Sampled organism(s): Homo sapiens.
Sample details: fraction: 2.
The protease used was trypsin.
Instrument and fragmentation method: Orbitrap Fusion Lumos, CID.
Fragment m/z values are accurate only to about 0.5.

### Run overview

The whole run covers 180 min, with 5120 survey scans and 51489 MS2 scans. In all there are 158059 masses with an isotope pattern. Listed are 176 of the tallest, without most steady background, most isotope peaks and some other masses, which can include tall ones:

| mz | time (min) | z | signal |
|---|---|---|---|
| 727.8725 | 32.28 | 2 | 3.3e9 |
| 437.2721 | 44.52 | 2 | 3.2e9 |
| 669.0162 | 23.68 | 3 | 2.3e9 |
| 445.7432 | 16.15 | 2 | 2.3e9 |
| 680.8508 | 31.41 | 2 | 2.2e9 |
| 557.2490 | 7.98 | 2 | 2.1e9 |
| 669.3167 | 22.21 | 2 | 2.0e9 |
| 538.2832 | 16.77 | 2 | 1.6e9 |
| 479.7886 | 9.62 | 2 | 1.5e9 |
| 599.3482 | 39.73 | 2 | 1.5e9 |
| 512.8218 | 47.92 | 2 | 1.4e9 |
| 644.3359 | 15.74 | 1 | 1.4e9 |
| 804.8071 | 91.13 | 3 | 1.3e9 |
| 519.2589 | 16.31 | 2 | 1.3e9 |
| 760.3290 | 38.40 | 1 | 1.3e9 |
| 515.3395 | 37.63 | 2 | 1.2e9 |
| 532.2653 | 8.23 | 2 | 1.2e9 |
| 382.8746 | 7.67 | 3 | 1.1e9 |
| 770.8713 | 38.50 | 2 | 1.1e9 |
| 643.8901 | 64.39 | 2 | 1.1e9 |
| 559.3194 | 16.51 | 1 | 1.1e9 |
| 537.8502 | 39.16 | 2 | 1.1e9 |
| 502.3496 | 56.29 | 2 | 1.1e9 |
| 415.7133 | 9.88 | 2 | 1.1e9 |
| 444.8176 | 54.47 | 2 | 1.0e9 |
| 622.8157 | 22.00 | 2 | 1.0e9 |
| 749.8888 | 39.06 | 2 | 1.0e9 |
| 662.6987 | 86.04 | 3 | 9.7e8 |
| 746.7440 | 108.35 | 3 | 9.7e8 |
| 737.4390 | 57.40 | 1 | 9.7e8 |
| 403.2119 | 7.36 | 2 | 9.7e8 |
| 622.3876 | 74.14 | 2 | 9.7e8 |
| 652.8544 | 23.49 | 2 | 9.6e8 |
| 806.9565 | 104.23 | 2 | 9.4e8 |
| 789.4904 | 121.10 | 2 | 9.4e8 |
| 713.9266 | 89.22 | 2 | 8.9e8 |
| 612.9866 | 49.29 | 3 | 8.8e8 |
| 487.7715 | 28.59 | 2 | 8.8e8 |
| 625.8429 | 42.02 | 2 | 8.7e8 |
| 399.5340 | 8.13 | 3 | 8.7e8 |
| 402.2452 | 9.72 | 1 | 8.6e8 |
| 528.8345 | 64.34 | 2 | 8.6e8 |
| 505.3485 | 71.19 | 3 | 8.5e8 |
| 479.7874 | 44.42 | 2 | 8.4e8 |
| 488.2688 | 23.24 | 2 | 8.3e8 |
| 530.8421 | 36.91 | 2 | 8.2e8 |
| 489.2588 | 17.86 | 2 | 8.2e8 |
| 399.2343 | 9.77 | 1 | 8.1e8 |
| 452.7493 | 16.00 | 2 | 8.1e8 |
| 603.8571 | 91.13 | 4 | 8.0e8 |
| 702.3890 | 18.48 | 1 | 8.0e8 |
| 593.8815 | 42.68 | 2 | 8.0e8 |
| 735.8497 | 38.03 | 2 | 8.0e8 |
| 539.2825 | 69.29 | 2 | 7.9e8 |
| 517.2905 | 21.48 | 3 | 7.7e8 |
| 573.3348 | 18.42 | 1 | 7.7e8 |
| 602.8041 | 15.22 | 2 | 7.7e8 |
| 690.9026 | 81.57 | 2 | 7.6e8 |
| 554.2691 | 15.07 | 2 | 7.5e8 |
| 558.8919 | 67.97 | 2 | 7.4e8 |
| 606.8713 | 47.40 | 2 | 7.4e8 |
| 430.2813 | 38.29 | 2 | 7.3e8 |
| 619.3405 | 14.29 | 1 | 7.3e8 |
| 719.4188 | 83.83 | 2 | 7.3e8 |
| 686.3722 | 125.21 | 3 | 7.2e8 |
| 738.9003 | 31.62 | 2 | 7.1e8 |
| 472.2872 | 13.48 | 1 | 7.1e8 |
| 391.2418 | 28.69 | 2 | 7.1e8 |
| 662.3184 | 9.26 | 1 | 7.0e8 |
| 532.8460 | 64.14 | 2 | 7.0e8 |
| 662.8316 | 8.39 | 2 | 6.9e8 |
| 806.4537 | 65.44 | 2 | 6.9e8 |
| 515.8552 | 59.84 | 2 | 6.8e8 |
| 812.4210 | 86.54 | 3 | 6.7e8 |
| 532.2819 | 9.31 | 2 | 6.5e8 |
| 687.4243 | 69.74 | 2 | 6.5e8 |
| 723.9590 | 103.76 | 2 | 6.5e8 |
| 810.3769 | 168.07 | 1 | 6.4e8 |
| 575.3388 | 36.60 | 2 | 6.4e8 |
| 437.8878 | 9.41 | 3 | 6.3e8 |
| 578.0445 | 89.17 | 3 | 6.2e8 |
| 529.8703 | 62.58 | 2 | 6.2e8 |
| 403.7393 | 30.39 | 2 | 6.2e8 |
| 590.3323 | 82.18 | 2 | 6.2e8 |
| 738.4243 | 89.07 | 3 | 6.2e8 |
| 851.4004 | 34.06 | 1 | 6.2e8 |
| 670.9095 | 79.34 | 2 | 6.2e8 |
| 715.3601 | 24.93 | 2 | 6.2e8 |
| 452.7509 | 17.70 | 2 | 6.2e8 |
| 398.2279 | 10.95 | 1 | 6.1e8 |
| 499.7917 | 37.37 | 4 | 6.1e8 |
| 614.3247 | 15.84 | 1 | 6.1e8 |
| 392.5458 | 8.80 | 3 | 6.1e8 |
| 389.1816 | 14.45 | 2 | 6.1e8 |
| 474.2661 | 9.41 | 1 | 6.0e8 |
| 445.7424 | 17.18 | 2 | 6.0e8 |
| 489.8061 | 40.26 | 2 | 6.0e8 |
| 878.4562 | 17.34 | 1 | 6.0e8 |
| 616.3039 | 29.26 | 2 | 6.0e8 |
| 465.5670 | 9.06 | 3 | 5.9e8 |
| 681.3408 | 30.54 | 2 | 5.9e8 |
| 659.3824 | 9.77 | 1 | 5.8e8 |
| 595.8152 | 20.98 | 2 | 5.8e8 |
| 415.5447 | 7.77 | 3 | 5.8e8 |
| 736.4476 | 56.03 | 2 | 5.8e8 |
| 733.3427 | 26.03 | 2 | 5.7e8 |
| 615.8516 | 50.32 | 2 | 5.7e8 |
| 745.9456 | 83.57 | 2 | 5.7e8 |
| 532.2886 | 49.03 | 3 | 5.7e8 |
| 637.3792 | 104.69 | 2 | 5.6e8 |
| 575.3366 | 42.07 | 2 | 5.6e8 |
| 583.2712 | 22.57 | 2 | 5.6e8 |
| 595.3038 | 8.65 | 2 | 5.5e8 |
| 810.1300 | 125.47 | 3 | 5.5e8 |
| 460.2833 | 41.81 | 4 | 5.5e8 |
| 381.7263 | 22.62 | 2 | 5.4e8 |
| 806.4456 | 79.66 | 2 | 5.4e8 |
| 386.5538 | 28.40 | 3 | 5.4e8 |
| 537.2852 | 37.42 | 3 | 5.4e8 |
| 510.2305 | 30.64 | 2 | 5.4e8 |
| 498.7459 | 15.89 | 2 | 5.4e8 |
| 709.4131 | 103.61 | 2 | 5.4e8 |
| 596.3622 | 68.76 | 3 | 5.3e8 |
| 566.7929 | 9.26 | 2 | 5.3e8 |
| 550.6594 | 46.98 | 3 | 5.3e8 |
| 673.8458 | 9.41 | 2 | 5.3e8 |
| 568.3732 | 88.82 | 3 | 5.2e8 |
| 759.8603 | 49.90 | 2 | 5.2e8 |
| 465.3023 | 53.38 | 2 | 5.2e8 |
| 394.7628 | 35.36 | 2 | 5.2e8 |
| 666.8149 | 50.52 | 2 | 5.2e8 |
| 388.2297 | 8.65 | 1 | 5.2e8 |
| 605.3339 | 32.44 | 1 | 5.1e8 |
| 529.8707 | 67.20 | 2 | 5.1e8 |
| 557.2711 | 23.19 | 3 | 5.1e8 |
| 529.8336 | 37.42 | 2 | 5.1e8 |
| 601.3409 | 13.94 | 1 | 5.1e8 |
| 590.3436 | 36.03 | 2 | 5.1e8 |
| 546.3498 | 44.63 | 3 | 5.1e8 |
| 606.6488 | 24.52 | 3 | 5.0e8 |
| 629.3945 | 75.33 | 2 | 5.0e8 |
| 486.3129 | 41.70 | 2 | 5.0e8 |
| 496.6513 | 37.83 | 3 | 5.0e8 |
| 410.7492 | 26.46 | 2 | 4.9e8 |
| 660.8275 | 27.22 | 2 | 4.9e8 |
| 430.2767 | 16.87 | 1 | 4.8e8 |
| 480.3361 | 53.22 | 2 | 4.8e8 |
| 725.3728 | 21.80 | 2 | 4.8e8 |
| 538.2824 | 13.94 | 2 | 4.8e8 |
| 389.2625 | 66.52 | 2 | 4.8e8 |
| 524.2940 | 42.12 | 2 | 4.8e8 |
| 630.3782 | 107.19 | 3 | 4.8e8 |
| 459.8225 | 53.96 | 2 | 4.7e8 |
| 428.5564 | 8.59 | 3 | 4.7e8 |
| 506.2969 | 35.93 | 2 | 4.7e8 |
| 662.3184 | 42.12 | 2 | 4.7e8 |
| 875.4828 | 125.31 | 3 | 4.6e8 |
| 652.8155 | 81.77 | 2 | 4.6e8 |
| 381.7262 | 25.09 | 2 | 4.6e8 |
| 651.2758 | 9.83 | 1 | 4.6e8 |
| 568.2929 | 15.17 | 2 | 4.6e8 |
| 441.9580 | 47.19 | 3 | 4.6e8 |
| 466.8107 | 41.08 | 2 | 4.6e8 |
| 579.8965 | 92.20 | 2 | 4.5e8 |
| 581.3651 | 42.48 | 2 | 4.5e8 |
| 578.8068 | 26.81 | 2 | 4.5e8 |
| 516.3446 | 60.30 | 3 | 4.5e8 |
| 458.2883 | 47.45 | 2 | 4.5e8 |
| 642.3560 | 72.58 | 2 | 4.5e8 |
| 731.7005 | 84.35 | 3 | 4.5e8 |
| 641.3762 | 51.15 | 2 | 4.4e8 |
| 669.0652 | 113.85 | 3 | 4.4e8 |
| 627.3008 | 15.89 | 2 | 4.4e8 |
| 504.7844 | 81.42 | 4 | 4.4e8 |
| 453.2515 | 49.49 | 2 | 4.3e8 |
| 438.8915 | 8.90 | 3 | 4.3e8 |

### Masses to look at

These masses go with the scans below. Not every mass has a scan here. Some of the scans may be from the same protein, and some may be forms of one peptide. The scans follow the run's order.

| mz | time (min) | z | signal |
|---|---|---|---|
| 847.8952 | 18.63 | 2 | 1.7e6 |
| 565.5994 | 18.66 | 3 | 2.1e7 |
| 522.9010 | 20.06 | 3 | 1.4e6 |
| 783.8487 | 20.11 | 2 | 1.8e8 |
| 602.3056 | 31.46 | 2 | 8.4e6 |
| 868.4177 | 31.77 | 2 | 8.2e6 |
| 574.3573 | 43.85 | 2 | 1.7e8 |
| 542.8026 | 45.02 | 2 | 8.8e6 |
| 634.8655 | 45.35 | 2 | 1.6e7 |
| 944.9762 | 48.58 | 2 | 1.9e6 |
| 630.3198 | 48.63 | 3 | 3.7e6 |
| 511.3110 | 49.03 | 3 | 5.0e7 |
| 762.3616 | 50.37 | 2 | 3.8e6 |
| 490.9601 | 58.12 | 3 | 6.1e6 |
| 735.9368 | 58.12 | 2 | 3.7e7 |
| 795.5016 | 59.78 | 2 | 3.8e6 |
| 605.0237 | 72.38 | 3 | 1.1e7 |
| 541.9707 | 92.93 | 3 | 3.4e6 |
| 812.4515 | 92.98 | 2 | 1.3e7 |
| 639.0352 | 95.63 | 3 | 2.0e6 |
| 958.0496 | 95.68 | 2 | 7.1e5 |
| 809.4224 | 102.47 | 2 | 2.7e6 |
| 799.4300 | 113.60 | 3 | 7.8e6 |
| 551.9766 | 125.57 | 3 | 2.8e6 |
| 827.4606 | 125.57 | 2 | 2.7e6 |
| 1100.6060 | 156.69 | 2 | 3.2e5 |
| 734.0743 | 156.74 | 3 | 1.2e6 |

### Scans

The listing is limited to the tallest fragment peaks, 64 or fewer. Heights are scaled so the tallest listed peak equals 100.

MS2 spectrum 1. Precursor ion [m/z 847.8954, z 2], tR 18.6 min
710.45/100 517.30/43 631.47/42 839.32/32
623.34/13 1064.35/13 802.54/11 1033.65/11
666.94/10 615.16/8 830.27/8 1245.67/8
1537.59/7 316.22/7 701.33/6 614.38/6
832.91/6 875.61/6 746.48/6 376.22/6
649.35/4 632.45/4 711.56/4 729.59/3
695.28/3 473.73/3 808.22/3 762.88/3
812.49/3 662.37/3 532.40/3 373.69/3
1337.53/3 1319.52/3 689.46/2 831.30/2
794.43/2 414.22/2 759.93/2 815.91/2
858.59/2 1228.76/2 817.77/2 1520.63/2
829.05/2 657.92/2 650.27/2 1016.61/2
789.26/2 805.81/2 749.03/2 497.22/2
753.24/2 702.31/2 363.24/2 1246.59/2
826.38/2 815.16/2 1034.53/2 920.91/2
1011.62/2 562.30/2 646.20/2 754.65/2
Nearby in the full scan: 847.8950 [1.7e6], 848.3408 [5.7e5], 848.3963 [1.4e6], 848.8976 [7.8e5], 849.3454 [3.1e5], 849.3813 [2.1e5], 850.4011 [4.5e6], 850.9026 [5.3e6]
Fragment assignments:
y1 +K(tmt): 376.22
y2 +R: 532.40
y3 +V: 631.47
y4 +D: 746.48
y5 +E: 875.61
y6^2 +A: 473.73
y7 +S: 1033.65
y7^2: 517.30
y9 +PD: 1245.67
y9^2: 623.34
y10^2 +S: 666.94
y11^2 +S: 710.45
b6: 662.37
b10: 1064.35
b12 +VR: 1319.52
y4-NH3: 729.59
y5-NH3: 858.59
y9-NH3: 1228.76
y11-H2O^2: 701.33
precursor-H2O^2: 839.32
y3 iso1: 632.45
y7 iso1: 1034.53
y9 iso1: 1246.59
Proposed sequence: C(cam)DSSPDSAEDVRK(tmt)
Assignment confidence: very strong
Source protein: Alpha-2-HS-glycoprotein (AHSG, P02765)

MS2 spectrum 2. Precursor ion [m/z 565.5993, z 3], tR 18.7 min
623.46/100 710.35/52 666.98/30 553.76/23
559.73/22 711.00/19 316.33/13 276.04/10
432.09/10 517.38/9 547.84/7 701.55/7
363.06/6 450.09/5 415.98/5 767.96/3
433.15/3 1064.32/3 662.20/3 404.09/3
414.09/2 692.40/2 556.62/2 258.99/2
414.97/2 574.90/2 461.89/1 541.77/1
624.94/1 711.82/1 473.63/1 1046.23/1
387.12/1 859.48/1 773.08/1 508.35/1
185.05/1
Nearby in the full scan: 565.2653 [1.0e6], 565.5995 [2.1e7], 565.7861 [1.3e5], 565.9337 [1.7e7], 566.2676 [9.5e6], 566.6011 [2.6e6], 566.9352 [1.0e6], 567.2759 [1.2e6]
The same neutral mass as scan 1, at another charge and at about the same time. The peaks in common include scan 1's b6, b10, y7^2, y9^2, y10^2 and y11^2.
Fragment assignments:
y7^2: 517.38
y9^2 +PD: 623.46
y9^3: 415.98
y10^2 +S: 666.98
y11^2 +S: 710.35
y12^2 +D: 767.96
b2 +C(cam)D: 276.04
b3 +S: 363.06
b4 +S: 450.09
b6 +PD: 662.20
b10: 1064.32
y11-H2O^2: 701.55
b4-H2O: 432.09
y3^2 or y6^3: 316.33
precursor-H2O^3: 559.73
b4-H2O iso1: 433.15
Proposed sequence: C(cam)DSSPDSAEDVRK(tmt)
Assignment confidence: very strong
Source protein: Alpha-2-HS-glycoprotein (AHSG, P02765)

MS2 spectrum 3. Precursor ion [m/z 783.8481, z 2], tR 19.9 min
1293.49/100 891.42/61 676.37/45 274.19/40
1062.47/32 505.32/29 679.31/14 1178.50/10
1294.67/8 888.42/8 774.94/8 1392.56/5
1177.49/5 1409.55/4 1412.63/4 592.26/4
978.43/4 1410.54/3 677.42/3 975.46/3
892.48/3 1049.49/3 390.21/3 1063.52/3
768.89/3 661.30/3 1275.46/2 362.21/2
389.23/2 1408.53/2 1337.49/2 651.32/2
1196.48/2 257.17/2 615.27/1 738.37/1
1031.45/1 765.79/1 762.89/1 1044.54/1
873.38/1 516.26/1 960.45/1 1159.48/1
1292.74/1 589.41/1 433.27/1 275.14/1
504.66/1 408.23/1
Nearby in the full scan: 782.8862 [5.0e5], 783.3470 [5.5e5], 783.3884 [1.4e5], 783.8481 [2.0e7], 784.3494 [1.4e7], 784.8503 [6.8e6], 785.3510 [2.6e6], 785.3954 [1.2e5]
Fragment assignments:
y2 +VR: 274.19
y3 +D: 389.23
y6 +SAE: 676.37
y8 +PD: 888.42
y9 +S: 975.46
y10 +S: 1062.47
y11 +D: 1177.49
b1 +(tmt)-C(cam): 390.21
b2 +D: 505.32
b3 +S: 592.26
b4 +S: 679.31
b6 +PD: 891.42
b7 +S: 978.43
b8 +A: 1049.49
b9 +E: 1178.50
b10 +D: 1293.49
b11 +V: 1392.56
y11-H2O: 1159.48
b4-H2O: 661.30
b6-H2O: 873.38
b7-H2O: 960.45
b8-H2O: 1031.45
b10-H2O: 1275.46
a1: 362.21
precursor-H2O^2: 774.94
y6 iso1: 677.42
b6 iso1: 892.48
y10 iso1: 1063.52
b10 iso1: 1294.67
Proposed sequence: (tmt)-C(cam)DSSPDSAEDVR
Assignment confidence: very strong
Source protein: Alpha-2-HS-glycoprotein (AHSG, P02765)

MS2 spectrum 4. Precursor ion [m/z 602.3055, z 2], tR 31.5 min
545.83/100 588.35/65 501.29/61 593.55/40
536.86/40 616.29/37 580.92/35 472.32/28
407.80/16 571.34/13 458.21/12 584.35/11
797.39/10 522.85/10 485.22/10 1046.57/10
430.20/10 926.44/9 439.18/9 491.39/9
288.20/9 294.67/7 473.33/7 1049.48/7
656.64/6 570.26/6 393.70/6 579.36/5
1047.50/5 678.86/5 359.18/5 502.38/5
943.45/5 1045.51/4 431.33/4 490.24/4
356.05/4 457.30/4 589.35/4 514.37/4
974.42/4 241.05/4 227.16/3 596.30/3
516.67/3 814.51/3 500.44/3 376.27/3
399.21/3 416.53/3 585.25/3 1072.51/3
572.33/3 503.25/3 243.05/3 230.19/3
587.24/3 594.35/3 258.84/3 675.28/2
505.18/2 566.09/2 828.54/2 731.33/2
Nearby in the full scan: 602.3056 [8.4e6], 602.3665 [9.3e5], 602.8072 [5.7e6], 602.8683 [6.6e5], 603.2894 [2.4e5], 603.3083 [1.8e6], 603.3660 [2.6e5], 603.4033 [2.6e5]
Fragment assignments:
y5: 616.29
y6 +D: 731.33
b3 +(tmt)-SRD: 588.35
b5 +PE: 814.51
b5^2: 407.80
b6 +E: 943.45
b6^2: 472.32
b7 +E: 1072.51
b7^2: 536.86
y2-H2O: 243.05
b3-H2O: 570.26
b3-NH3: 571.34
b5-NH3: 797.39
b6-NH3: 926.44
precursor-H2O^2: 593.55
b3-NH3 iso1: 572.33
b3 iso1: 589.35
Proposed sequence: (tmt)-SRDPEEEL
Assignment confidence: strong
Source protein: DNA repair protein RAD51 homolog 3 (RAD51C, O43502)

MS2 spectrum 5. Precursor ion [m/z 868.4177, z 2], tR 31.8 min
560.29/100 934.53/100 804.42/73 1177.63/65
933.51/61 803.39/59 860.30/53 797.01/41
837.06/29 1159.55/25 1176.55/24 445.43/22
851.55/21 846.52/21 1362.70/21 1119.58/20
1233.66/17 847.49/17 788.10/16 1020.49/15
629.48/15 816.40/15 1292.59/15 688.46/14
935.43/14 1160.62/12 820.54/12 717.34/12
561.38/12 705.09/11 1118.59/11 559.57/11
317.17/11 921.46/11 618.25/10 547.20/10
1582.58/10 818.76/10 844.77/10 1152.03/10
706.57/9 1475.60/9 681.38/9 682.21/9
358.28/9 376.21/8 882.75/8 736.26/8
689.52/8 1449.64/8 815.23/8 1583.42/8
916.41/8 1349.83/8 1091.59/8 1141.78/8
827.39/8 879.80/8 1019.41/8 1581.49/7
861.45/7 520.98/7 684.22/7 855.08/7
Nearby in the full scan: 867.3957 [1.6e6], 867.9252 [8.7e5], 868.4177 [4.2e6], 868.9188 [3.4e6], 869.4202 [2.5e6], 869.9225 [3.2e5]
Fragment assignments:
y5: 618.25
y6 +V: 717.34
y7 +E: 846.52
y8 +S: 933.51
y10 +QD: 1176.55
b1 +(tmt)-S: 317.17
b2 +Q: 445.43
b3 +D: 560.29
b4 +Q: 688.46
b5 +D: 803.39
b7 +SE: 1019.41
b8 +V: 1118.59
y3-NH3: 358.28
y8-NH3: 916.41
y10-NH3: 1159.55
precursor-NH3^2: 860.30
b3 iso1: 561.38
b4 iso1: 689.52
y10-NH3 iso1: 1160.62
Proposed sequence: (tmt)-SQDQDSEVNELSR
Assignment confidence: very strong
Source protein: Zinc finger CCCH domain-containing protein 18 (ZC3H18, Q86VM9)

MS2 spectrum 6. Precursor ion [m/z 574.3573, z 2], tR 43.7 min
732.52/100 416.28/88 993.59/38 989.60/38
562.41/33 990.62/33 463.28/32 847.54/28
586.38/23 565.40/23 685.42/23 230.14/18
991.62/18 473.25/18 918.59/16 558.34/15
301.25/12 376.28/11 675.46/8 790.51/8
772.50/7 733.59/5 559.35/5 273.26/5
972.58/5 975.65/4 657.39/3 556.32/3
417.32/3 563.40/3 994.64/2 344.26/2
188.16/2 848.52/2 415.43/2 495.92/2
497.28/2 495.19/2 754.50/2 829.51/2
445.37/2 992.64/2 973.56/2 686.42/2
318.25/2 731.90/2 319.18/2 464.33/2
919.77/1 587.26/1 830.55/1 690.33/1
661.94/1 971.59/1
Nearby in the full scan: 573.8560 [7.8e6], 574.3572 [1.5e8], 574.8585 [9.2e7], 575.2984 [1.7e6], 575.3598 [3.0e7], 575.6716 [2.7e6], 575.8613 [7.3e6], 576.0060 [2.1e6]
Fragment assignments:
y1 +K(tmt): 376.28
y2 +S: 463.28
y3 +V: 562.41
y4 +I: 675.46
y5 +G: 732.52
y6 +D: 847.54
b1 +(tmt)-A: 301.25
b2 +D: 416.28
b3 +G: 473.25
b4 +I: 586.38
b5 +V: 685.42
b6 +S: 772.50
y6-H2O: 829.51
y6-H2O^2: 415.43
b6-H2O: 754.50
a1: 273.26
a4: 558.34
precursor-H2O^2: 565.40
b2 iso1: 417.32
y2 iso1: 464.33
y3 iso1: 563.40
b4 iso1: 587.26
b5 iso1: 686.42
y5 iso1: 733.59
y6 iso1: 848.52
Proposed sequence: (tmt)-ADGIVSK(tmt)
Assignment confidence: very strong
Source protein: Small ribosomal subunit protein eS21 (RPS21, P63220)

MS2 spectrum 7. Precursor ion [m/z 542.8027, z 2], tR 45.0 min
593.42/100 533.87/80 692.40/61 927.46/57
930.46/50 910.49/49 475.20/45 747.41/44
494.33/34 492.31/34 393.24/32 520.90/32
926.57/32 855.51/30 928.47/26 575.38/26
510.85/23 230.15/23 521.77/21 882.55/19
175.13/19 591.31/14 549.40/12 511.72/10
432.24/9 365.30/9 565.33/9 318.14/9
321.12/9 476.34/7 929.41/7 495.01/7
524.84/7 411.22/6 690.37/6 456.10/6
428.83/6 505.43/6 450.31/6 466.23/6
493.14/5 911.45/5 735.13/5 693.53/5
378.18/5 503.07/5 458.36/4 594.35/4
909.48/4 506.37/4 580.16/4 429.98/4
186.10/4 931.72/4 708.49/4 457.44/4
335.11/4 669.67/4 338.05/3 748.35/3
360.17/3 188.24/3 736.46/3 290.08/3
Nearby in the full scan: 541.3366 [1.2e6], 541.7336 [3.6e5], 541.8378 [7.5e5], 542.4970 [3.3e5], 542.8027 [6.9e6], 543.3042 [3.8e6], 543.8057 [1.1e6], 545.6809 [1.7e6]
Fragment assignments:
y1 +R: 175.13
y4 +PGY: 492.31
y5 +V: 591.31
y6 +T: 692.40
b1 +(tmt)-Y: 393.24
b2 +T: 494.33
b3 +V: 593.42
b4 +P: 690.37
b5 +G: 747.41
b6 +Y: 910.49
y2-NH3: 321.12
y3-NH3: 378.18
b3-H2O: 575.38
a1: 365.30
a2: 466.23
a3: 565.33
precursor-H2O^2: 533.87
y4 iso1: 493.14
b3 iso1: 594.35
y6 iso1: 693.53
b5 iso1: 748.35
b6 iso1: 911.45
Proposed sequence: (tmt)-YTVPGYR
Assignment confidence: very strong
Source protein: Guanine nucleotide-binding protein-like 3 (GNL3, Q9BVP2)

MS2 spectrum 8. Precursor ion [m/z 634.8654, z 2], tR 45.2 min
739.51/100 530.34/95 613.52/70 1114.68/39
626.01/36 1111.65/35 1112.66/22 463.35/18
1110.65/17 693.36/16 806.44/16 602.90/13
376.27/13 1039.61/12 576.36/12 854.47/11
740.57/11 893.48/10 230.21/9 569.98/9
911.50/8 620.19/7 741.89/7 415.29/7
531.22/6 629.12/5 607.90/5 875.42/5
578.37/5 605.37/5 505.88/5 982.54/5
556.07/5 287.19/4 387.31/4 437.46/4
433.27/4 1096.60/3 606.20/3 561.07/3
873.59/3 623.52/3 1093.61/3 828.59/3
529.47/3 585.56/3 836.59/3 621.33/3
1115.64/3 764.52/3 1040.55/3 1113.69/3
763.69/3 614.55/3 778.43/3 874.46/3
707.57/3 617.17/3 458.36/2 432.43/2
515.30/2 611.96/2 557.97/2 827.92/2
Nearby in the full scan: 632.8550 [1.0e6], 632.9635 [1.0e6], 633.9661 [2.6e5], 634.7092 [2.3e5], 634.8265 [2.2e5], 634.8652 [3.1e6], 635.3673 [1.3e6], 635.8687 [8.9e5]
Fragment assignments:
y1 +K(tmt): 376.27
y2 +S: 463.35
y3 +L: 576.36
y4 +Y: 739.51
y5 +D: 854.47
y6 +Q: 982.54
b1 +(tmt)-G: 287.19
b2 +Q: 415.29
b3 +D: 530.34
b4 +Y: 693.36
b5 +L: 806.44
b6 +S: 893.48
b6-H2O: 875.42
a2: 387.31
a5: 778.43
precursor-H2O^2: 626.01
b3 iso1: 531.22
y4 iso1: 740.57
Proposed sequence: (tmt)-GQDYLSK(tmt)
Assignment confidence: very strong
Source protein: Protein FAM83B (FAM83B, Q5T0W9)

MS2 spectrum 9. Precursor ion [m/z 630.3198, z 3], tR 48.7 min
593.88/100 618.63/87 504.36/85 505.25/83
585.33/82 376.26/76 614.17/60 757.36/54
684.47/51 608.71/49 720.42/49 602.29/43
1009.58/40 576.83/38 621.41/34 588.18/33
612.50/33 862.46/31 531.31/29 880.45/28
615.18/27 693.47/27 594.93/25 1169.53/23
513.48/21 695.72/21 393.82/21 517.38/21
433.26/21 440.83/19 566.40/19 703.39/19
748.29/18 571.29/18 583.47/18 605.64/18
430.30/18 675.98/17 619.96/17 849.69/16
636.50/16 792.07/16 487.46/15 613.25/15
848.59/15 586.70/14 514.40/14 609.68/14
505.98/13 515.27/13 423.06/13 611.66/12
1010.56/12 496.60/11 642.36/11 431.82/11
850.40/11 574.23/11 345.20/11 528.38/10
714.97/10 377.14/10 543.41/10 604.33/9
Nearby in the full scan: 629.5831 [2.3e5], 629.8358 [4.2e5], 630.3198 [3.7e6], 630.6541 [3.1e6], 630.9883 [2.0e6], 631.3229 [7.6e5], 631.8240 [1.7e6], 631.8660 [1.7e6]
Fragment assignments:
y1 +K(tmt): 376.26
y2 +Q: 504.36
y4 +SE: 720.42
y5 +C(cam): 880.45
y5^2: 440.83
y7^2 +NF: 571.29
b2 +(tmt)-SL: 430.30
b3 +S: 517.38
b4 +S: 604.33
b7 +GSN: 862.46
b7^2: 431.82
b8 +F: 1009.58
b9 +C(cam): 1169.53
b9^2: 585.33
b11^2 +SE: 693.47
b12^2 +Q: 757.36
y4-NH3: 703.39
b10-H2O^2: 619.96
b11-H2O^2: 684.47
b6 or b12-H2O^2: 748.29
y1 iso1: 377.14
b8 iso1: 1010.56
Proposed sequence: (tmt)-SLSSGSNFC(cam)SEQK(tmt)
Assignment confidence: very strong
Source protein: Methyl-CpG-binding domain protein 4 (MBD4, O95243)

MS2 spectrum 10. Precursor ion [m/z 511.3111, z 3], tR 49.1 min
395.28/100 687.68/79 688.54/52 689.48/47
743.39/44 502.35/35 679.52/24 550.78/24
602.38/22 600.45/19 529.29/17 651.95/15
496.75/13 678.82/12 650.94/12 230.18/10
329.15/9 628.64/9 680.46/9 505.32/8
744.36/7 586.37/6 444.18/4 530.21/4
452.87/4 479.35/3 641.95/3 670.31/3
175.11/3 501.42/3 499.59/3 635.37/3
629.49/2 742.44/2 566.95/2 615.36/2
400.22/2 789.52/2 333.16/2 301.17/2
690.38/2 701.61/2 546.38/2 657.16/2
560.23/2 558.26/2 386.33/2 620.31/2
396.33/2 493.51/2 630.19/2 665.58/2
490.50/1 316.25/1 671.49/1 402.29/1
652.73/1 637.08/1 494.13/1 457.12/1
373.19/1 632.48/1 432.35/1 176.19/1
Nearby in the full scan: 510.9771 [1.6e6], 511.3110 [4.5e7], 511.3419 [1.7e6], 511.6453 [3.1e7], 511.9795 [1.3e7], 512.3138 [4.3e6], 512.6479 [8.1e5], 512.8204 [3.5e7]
Fragment assignments:
y1 +R: 175.11
y3 +TG: 333.16
y5 +K(tmt)V: 789.52
y5^2: 395.28
y6^2 +D: 452.87
y7^2 +V: 502.35
y8^2 +E: 566.95
y9^2 +A: 602.38
b1 +(tmt)-V: 329.15
b2 +A: 400.22
b3 +E: 529.29
b5 +VD: 743.39
b6^2 +K(tmt): 550.78
b8^2 +VT: 650.94
b9^2 +G: 679.52
b8-H2O^2: 641.95
a1: 301.17
a3: 501.42
b7^2 or a4: 600.45
precursor-H2O^3: 505.32
b3 iso1: 530.21
b5 iso1: 744.36
Proposed sequence: (tmt)-VAEVDK(tmt)VTGR
Assignment confidence: very strong
Source protein: Small ribosomal subunit protein eS21 (RPS21, P63220)

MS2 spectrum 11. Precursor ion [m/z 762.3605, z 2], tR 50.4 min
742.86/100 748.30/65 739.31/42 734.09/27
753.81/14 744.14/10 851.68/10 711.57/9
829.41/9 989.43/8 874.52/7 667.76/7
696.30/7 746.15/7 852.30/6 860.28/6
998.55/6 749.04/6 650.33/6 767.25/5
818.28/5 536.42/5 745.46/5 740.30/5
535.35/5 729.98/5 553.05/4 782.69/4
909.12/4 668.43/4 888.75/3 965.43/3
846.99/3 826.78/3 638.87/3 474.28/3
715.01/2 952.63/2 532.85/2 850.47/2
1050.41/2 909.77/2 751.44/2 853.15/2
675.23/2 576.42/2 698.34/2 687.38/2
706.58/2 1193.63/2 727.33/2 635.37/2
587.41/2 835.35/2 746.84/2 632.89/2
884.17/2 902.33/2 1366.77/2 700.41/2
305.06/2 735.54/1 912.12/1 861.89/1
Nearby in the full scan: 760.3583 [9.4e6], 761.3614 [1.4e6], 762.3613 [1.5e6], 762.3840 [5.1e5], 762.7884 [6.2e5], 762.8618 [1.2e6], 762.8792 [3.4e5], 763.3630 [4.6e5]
Fragment assignments:
y4: 535.35
y5 +D: 650.33
y9: 1050.41
b2 +(tmt)-ED: 474.28
b6: 874.52
b7 +D: 989.43
y6-NH3: 748.30
Proposed sequence: (tmt)-EDEGVDDVNFR
Assignment confidence: strong
Source protein: Methyl-CpG-binding domain protein 4 (MBD4, O95243)

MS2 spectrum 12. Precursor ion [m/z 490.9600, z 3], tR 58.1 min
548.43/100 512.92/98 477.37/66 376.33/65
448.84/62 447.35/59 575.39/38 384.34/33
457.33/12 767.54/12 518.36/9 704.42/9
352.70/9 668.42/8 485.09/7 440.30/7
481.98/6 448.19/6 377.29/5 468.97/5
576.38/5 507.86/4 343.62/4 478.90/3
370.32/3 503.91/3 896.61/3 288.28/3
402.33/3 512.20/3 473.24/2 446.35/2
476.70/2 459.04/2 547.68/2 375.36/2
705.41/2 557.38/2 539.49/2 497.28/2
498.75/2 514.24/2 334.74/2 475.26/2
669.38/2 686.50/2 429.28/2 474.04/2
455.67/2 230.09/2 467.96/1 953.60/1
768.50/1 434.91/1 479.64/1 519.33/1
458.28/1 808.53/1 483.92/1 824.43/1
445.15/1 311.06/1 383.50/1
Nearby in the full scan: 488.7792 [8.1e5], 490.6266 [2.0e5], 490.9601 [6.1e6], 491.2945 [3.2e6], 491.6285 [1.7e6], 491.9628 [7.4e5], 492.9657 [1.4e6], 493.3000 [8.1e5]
Fragment assignments:
y1 +K(tmt): 376.33
y2 +A: 447.35
y3 +A: 518.36
y4 +G: 575.39
y4^2: 288.28
y5 +E: 704.42
y5^2: 352.70
y6^2 +V: 402.33
y8^2 +PN: 507.86
b3 +(tmt)-GGI: 457.33
b5 +PN: 668.42
b6 +V: 767.54
b6^2: 384.34
b7 +E: 896.61
b7^2: 448.84
b8 +G: 953.60
b8^2: 477.37
b9^2 +A: 512.92
b10^2 +A: 548.43
b6-H2O^2: 375.36
b9-H2O^2: 503.91
y1 iso1: 377.29
y2 iso1: 448.19
b3 iso1: 458.28
y3 iso1: 519.33
y4 iso1: 576.38
b5 iso1: 669.38
y5 iso1: 705.41
b6 iso1: 768.50
Proposed sequence: (tmt)-GGIPNVEGAAK(tmt)
Assignment confidence: very strong
Source protein: Guanine nucleotide-binding protein-like 3 (GNL3, Q9BVP2)

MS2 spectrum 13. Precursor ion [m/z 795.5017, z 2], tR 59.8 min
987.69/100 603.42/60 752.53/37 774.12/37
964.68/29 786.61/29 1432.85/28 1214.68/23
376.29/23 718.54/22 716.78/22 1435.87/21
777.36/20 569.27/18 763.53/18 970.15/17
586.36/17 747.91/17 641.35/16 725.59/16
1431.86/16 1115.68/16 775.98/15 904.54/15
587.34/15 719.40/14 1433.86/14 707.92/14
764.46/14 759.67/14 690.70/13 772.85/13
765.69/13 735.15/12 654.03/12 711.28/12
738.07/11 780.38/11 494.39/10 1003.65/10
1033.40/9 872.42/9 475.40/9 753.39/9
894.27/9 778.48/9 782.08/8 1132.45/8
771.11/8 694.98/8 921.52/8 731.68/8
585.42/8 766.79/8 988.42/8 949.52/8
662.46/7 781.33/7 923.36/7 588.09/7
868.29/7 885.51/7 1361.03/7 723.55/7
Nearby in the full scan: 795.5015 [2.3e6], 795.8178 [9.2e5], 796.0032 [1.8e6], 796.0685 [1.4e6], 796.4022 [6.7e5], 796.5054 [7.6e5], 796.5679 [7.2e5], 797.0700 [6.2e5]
Fragment assignments:
y1 +K(tmt): 376.29
y2 +V: 475.40
y3 +Q: 603.42
y4 +D: 718.54
y5 +W: 904.54
y6 +V: 1003.65
b4: 987.69
b5 +Q: 1115.68
b6 +V: 1214.68
y3-H2O: 585.42
y3-NH3: 586.36
precursor-H2O^2: 786.61
Proposed sequence: (tmt)-K(tmt)VWDQVK(tmt)
Assignment confidence: very strong
Source protein: SWI/SNF-related matrix-associated actin-dependent regulator of chromatin subfamily E member 1 (SMARCE1, Q969G3)

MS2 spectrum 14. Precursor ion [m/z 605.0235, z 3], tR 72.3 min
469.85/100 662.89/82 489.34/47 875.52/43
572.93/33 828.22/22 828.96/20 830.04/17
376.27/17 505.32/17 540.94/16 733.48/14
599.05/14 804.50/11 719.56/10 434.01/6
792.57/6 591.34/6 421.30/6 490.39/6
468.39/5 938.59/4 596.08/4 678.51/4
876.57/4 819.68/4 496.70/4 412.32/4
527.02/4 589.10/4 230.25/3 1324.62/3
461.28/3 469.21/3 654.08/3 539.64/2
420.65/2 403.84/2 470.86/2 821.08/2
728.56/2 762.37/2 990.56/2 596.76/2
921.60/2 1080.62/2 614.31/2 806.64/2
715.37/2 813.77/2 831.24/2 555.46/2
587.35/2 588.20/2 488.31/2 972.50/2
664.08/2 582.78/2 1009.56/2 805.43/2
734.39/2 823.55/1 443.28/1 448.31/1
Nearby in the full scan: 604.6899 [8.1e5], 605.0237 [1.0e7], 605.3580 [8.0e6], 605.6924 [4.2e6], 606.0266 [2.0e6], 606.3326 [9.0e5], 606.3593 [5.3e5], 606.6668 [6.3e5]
Fragment assignments:
y1 +K(tmt): 376.27
y2 +L: 489.34
y4 +ED: 733.48
y5 +A: 804.50
y6 +A: 875.52
y7 +D: 990.56
b5: 823.55
b5^2: 412.32
b6 +D: 938.59
b6^2: 469.85
b7^2 +A: 505.32
b8 +A: 1080.62
b8^2: 540.94
b10 +ED: 1324.62
b10^2: 662.89
b11^2 +L: 719.56
b2-NH3: 468.39
b4-NH3: 678.51
precursor-H2O^3: 599.05
y2 iso1: 490.39
y4 iso1: 734.39
y5 iso1: 805.43
y6 iso1: 876.57
Proposed sequence: (tmt)-VRPLQDAAEDLK(tmt)
Assignment confidence: very strong
Source protein: E3 ubiquitin-protein ligase TRIM11 (TRIM11, Q96F44)

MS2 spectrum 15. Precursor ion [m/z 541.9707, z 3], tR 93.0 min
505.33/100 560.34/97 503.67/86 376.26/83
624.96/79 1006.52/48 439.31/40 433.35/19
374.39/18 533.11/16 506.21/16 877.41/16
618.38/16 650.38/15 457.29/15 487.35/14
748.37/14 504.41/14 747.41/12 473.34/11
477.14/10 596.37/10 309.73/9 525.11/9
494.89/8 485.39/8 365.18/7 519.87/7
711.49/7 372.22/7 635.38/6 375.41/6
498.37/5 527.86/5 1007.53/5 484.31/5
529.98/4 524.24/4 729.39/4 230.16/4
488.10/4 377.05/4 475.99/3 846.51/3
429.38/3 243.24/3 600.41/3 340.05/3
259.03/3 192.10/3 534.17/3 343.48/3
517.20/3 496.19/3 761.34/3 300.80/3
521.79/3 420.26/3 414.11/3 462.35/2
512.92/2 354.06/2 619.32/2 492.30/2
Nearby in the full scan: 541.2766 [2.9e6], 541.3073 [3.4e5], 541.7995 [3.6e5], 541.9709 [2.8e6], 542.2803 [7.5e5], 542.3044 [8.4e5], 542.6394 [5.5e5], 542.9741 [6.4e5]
Fragment assignments:
y1 +K(tmt): 376.26
y2 +E: 505.33
y3 +L: 618.38
y3^2: 309.73
y4 +E: 747.41
b4: 635.38
b5 +L: 748.37
b6 +E: 877.41
b7 +E: 1006.52
b7^2: 503.67
b8^2 +L: 560.34
b9^2 +E: 624.96
y3-H2O: 600.41
y4-H2O: 729.39
b7-H2O^2: 494.89
y4^2 or b2: 374.39
y2 iso1: 506.21
y3 iso1: 619.32
b7 iso1: 1007.53
Proposed sequence: (tmt)-SGFNLEELEK(tmt)
Assignment confidence: very strong
Source protein: Guanine nucleotide-binding protein-like 3 (GNL3, Q9BVP2)

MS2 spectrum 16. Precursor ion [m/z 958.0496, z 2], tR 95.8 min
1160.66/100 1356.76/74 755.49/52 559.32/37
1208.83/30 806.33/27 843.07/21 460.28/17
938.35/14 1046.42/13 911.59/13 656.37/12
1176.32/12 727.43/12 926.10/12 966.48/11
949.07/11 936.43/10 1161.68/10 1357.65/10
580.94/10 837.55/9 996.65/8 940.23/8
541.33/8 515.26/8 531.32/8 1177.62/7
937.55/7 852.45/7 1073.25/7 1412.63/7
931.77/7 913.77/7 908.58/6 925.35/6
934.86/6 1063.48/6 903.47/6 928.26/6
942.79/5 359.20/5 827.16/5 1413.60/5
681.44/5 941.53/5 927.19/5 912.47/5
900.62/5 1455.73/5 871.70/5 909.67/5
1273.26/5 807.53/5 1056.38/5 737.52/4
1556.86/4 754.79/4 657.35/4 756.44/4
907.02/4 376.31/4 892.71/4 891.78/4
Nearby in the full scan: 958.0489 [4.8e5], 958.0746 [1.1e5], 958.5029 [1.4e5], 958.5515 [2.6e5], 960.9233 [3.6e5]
Fragment assignments:
y1 +K(tmt): 376.31
y4 +ASF: 681.44
y6 +GV: 837.55
y7 +E: 966.48
y8 +P: 1063.48
y9 +P: 1160.66
y9^2: 580.94
y11 +PV: 1356.76
y12 +V: 1455.73
y13 +T: 1556.86
b2 +(tmt)-ET: 460.28
b3 +V: 559.32
b4 +P: 656.37
b5 +V: 755.49
b6 +P: 852.45
b3-H2O: 541.33
b5-H2O: 737.52
a3: 531.32
a5: 727.43
precursor-H2O^2: 949.07
b4 iso1: 657.35
b5 iso1: 756.44
y9 iso1: 1161.68
y11 iso1: 1357.65
Proposed sequence: (tmt)-ETVPVPPEGVASFK(tmt)
Assignment confidence: very strong
Source protein: E3 ubiquitin-protein ligase TRIM56 (TRIM56, Q9BRZ2)

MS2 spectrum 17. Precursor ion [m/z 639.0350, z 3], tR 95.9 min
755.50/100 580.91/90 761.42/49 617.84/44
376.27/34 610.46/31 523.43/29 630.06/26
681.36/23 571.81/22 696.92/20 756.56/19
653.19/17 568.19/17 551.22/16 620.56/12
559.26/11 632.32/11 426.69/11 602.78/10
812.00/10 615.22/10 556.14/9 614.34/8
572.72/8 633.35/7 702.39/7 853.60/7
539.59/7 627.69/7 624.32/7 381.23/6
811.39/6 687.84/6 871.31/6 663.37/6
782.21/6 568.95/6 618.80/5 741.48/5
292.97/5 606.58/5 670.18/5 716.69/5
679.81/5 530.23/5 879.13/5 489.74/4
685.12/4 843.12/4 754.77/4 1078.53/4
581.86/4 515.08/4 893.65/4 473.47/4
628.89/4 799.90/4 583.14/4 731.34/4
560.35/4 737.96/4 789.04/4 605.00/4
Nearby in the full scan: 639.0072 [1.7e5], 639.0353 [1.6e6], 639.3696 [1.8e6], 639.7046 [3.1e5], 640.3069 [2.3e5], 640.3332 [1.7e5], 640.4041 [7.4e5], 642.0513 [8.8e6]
Same neutral mass as scan 16, at another charge and at about the same time. The peaks in common include scan 16's b3, b5, y1, y4 and y9^2.
Fragment assignments:
y1 +K(tmt): 376.27
y2 +F: 523.43
y3 +S: 610.46
y4 +A: 681.36
y9^2: 580.91
b3 +(tmt)-ETV: 559.26
b5 +PV: 755.50
b8 +PPE: 1078.53
b9^2 +G: 568.19
b10^2 +V: 617.84
b11^2 +A: 653.19
b12^2 +S: 696.92
y4-H2O: 663.37
y9-H2O^2: 571.81
b13-H2O^2: 761.42
b3 iso1: 560.35
b5 iso1: 756.56
Proposed sequence: (tmt)-ETVPVPPEGVASFK(tmt)
Assignment confidence: very strong
Source protein: E3 ubiquitin-protein ligase TRIM56 (TRIM56, Q9BRZ2)

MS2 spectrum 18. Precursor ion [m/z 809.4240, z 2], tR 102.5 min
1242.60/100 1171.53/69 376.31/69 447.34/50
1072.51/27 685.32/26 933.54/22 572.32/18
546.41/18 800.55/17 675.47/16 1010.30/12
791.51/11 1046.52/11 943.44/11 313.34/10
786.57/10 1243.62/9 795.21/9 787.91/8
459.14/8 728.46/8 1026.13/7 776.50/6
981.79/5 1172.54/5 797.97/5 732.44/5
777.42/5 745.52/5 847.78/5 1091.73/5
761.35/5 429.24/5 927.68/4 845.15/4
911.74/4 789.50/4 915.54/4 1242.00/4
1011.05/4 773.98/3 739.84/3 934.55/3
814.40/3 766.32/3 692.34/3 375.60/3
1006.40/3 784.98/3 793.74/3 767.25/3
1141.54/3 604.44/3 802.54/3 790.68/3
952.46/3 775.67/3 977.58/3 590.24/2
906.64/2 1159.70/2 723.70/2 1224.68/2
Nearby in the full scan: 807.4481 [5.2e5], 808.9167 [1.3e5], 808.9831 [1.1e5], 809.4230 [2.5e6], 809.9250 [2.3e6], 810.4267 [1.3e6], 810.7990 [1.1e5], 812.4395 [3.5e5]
Fragment assignments:
y3 +RQR: 459.14
y4 +S: 546.41
y5 +E: 675.47
y7 +EE: 933.54
y8 +L: 1046.52
b4: 572.32
b5 +L: 685.32
b6 +E: 814.40
b7 +E: 943.44
b8 +E: 1072.51
b9 +S: 1159.70
y10-NH3: 1171.53
b9-H2O: 1141.54
a6 or y6-H2O: 786.57
precursor-H2O^2: 800.55
y7 iso1: 934.55
y10-NH3 iso1: 1172.54
Proposed sequence: (tmt)-AEAALEEESRQR
Assignment confidence: strong
Source protein: SWI/SNF-related matrix-associated actin-dependent regulator of chromatin subfamily E member 1 (SMARCE1, Q969G3)

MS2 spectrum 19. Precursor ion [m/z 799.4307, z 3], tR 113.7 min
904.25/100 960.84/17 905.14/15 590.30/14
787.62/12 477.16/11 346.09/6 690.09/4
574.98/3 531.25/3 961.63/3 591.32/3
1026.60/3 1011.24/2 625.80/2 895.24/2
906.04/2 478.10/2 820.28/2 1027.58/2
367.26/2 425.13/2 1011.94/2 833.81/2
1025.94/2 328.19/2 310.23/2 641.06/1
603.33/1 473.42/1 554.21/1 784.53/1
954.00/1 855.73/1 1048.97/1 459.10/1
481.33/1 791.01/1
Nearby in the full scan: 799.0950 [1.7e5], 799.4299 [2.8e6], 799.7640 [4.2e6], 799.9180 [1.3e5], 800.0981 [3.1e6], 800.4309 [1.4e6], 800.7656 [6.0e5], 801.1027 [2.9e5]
Fragment assignments:
y5^2: 531.25
y8^2 +ETS: 690.09
y12^2: 904.25
y13^2 +L: 960.84
b3 +(ac)-SSE: 346.09
b4 +M: 477.16
b5 +L: 590.30
b16^2: 1011.24
y12-H2O^2: 895.24
b4 iso1: 478.10
b5 iso1: 591.32
Proposed sequence: (ac)-SSEMLPAFIETSNVDK(tmt)K(tmt)
Assignment confidence: very strong
Source protein: tRNA methyltransferase 10 homolog A (TRMT10A, Q8TBZ6)

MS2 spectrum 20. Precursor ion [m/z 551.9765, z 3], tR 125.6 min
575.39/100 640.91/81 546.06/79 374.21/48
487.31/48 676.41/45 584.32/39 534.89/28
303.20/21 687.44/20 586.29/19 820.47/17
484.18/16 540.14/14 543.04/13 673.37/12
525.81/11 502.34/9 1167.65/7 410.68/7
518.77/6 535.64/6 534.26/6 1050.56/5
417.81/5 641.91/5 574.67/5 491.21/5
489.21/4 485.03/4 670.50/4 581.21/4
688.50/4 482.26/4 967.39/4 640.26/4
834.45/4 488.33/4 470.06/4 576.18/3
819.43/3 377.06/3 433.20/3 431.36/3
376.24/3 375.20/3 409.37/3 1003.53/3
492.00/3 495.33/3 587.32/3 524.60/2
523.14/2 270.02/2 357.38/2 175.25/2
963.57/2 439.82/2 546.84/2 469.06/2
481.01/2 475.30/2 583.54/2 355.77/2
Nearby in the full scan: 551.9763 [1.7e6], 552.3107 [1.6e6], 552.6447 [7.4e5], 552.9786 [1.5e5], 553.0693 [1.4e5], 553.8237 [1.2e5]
Fragment assignments:
y1 +R: 175.25
y2 +Q: 303.20
y3 +A: 374.21
y4 +L: 487.31
y5 +V: 586.29
y6 +T: 687.44
y7 +F: 834.45
y7^2: 417.81
y8^2 +F: 491.21
b2 +(tmt)-NS: 431.36
b4 +LE: 673.37
b5 +F: 820.47
b6^2 +F: 484.18
b7^2 +T: 534.89
b8 +V: 1167.65
b8^2: 584.32
b9^2 +L: 640.91
b10^2 +A: 676.41
y8-H2O: 963.57
b6-H2O^2: 475.30
b7-H2O: 1050.56
b7-H2O^2: 525.81
b8-H2O^2: 575.39
precursor-H2O^3: 546.06
y3 iso1: 375.20
y4 iso1: 488.33
y5 iso1: 587.32
y6 iso1: 688.50
Proposed sequence: (tmt)-NSLEFFTVLAQR
Assignment confidence: very strong
Source protein: Guanine nucleotide-binding protein-like 3 (GNL3, Q9BVP2)

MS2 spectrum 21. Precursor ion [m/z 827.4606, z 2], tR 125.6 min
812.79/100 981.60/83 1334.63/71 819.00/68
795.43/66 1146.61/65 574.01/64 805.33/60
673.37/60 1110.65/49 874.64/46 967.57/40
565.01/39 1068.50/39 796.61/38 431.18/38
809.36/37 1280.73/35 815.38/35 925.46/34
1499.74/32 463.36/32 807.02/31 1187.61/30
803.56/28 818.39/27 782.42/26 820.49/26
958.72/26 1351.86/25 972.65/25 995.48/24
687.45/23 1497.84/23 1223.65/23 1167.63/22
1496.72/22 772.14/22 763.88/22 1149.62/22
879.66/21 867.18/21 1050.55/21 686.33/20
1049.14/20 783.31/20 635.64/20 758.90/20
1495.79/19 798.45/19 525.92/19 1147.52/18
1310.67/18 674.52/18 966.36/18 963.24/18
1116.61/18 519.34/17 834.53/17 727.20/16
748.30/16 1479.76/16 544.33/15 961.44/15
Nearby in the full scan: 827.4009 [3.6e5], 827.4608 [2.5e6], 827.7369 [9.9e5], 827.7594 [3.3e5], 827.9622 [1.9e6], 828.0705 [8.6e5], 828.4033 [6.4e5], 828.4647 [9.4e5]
Same neutral mass as scan 20, at another charge and at about the same time. Recurring here: that scan's b2, b4, b5, b8, y6 and y7.
Fragment assignments:
y6: 687.45
y7 +F: 834.53
y8 +F: 981.60
y9 +E: 1110.65
y10 +L: 1223.65
y11 +S: 1310.67
b2 +(tmt)-NS: 431.18
b3 +L: 544.33
b4 +E: 673.37
b5 +F: 820.49
b6 +F: 967.57
b7 +T: 1068.50
b8 +V: 1167.63
b9 +L: 1280.73
b10 +A: 1351.86
b11 +Q: 1479.76
b5-NH3: 803.56
b7-H2O: 1050.55
b8-H2O: 1149.62
precursor-H2O^2: 818.39
b4 iso1: 674.52
Proposed sequence: (tmt)-NSLEFFTVLAQR
Assignment confidence: very strong
Source protein: Guanine nucleotide-binding protein-like 3 (GNL3, Q9BVP2)

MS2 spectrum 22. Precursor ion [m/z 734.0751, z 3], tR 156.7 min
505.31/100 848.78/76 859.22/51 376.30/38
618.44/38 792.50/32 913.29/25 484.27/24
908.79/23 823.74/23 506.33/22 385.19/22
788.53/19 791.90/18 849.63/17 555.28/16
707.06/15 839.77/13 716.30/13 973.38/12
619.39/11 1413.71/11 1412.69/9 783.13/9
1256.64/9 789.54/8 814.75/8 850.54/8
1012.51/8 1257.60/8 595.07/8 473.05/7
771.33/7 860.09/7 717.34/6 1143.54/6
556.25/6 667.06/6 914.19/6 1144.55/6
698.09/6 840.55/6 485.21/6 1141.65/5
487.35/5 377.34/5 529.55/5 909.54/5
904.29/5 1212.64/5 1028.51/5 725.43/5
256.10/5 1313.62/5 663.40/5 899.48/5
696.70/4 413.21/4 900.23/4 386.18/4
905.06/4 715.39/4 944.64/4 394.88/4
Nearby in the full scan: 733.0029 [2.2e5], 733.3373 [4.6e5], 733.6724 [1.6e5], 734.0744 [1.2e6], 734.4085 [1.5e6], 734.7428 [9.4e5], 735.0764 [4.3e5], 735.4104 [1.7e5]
Fragment assignments:
y1 +K(tmt): 376.30
y2 +E: 505.31
y3 +I: 618.44
y5 +GL: 788.53
y5^2: 394.88
y7 +GV: 944.64
y7^2: 473.05
y8^2 +L: 529.55
y9^2 +M: 595.07
y11^2 +QL: 715.39
y13^2 +DT: 823.74
y14^2 +A: 859.22
y15^2 +V: 908.79
y16^2 +E: 973.38
b3 +(ac)-AAA: 256.10
b4 +E: 385.19
b5 +V: 484.27
b6 +A: 555.28
b8 +DT: 771.33
b9 +Q: 899.48
b10 +L: 1012.51
b11 +M: 1143.54
b12 +L: 1256.64
b13 +G: 1313.62
b14 +V: 1412.69
b14^2: 707.06
b16^2 +GL: 791.90
b17^2 +I: 848.78
b18^2 +E: 913.29
y2-H2O: 487.35
b16-H2O^2: 783.13
y1 iso1: 377.34
b4 iso1: 386.18
b5 iso1: 485.21
y2 iso1: 506.33
b6 iso1: 556.25
y3 iso1: 619.39
y5 iso1: 789.54
b11 iso1: 1144.55
b12 iso1: 1257.60
Proposed sequence: (ac)-AAAEVADTQLMLGVGLIEK(tmt)
Assignment confidence: very strong
Source protein: DENN domain-containing protein 10 (DENND10, Q8TCE6)

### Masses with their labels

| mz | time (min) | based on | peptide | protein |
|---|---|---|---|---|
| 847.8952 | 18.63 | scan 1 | C(cam)DSSPDSAEDVRK(tmt) | AHSG |
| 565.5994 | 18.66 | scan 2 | C(cam)DSSPDSAEDVRK(tmt) | AHSG |
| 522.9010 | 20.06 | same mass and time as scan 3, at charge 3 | (tmt)-C(cam)DSSPDSAEDVR | AHSG |
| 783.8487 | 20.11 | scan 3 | (tmt)-C(cam)DSSPDSAEDVR | AHSG |
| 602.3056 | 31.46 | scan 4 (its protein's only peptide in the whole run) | (tmt)-SRDPEEEL | RAD51C (rests on one peptide) |
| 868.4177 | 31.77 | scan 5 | (tmt)-SQDQDSEVNELSR | ZC3H18 |
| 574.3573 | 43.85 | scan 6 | (tmt)-ADGIVSK(tmt) | RPS21 |
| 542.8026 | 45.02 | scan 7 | (tmt)-YTVPGYR | GNL3 |
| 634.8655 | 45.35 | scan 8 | (tmt)-GQDYLSK(tmt) | FAM83B |
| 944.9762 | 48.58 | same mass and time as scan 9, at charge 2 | (tmt)-SLSSGSNFC(cam)SEQK(tmt) | MBD4 |
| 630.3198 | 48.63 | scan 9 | (tmt)-SLSSGSNFC(cam)SEQK(tmt) | MBD4 |
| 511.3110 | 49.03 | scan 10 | (tmt)-VAEVDK(tmt)VTGR | RPS21 |
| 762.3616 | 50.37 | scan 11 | (tmt)-EDEGVDDVNFR | MBD4 |
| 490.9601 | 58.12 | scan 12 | (tmt)-GGIPNVEGAAK(tmt) | GNL3 |
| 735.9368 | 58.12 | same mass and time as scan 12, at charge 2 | (tmt)-GGIPNVEGAAK(tmt) | GNL3 |
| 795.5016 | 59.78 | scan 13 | (tmt)-K(tmt)VWDQVK(tmt) | SMARCE1 |
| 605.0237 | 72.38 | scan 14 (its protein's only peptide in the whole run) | (tmt)-VRPLQDAAEDLK(tmt) | TRIM11 (rests on one peptide) |
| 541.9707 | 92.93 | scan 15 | (tmt)-SGFNLEELEK(tmt) | GNL3 |
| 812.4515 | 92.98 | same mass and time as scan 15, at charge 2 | (tmt)-SGFNLEELEK(tmt) | GNL3 |
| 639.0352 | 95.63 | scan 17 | (tmt)-ETVPVPPEGVASFK(tmt) | TRIM56 |
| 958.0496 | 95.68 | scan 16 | (tmt)-ETVPVPPEGVASFK(tmt) | TRIM56 |
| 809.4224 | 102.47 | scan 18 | (tmt)-AEAALEEESRQR | SMARCE1 |
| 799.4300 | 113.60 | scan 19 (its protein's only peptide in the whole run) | (ac)-SSEMLPAFIETSNVDK(tmt)K(tmt) | TRMT10A (rests on one peptide) |
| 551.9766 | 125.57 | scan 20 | (tmt)-NSLEFFTVLAQR | GNL3 |
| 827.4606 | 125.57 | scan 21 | (tmt)-NSLEFFTVLAQR | GNL3 |
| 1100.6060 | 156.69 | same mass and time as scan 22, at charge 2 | (ac)-AAAEVADTQLMLGVGLIEK(tmt) | DENND10 |
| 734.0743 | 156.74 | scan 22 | (ac)-AAAEVADTQLMLGVGLIEK(tmt) | DENND10 |

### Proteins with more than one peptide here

- Scans 1, 2 and 3: 2 peptides of Alpha-2-HS-glycoprotein (AHSG, P02765). These scans cover residues 132-144 of its 367 residues.
- Scans 6 and 10: 2 peptides of Small ribosomal subunit protein eS21 (RPS21, P63220). These scans cover residues 36-45 and 75-81 of its 83 residues.
- Scans 7, 12, 15, 20 and 21: 4 peptides of Guanine nucleotide-binding protein-like 3 (GNL3, Q9BVP2). These scans cover residues 353-371, 378-388 and 425-434 of its 549 residues.
- Scans 9 and 11: 2 peptides of Methyl-CpG-binding domain protein 4 (MBD4, O95243). These scans cover residues 216-226 and 316-328 of its 580 residues.
- Scans 13 and 18: 2 peptides of SWI/SNF-related matrix-associated actin-dependent regulator of chromatin subfamily E member 1 (SMARCE1, Q969G3). These scans cover residues 79-85 and 149-160 of its 411 residues.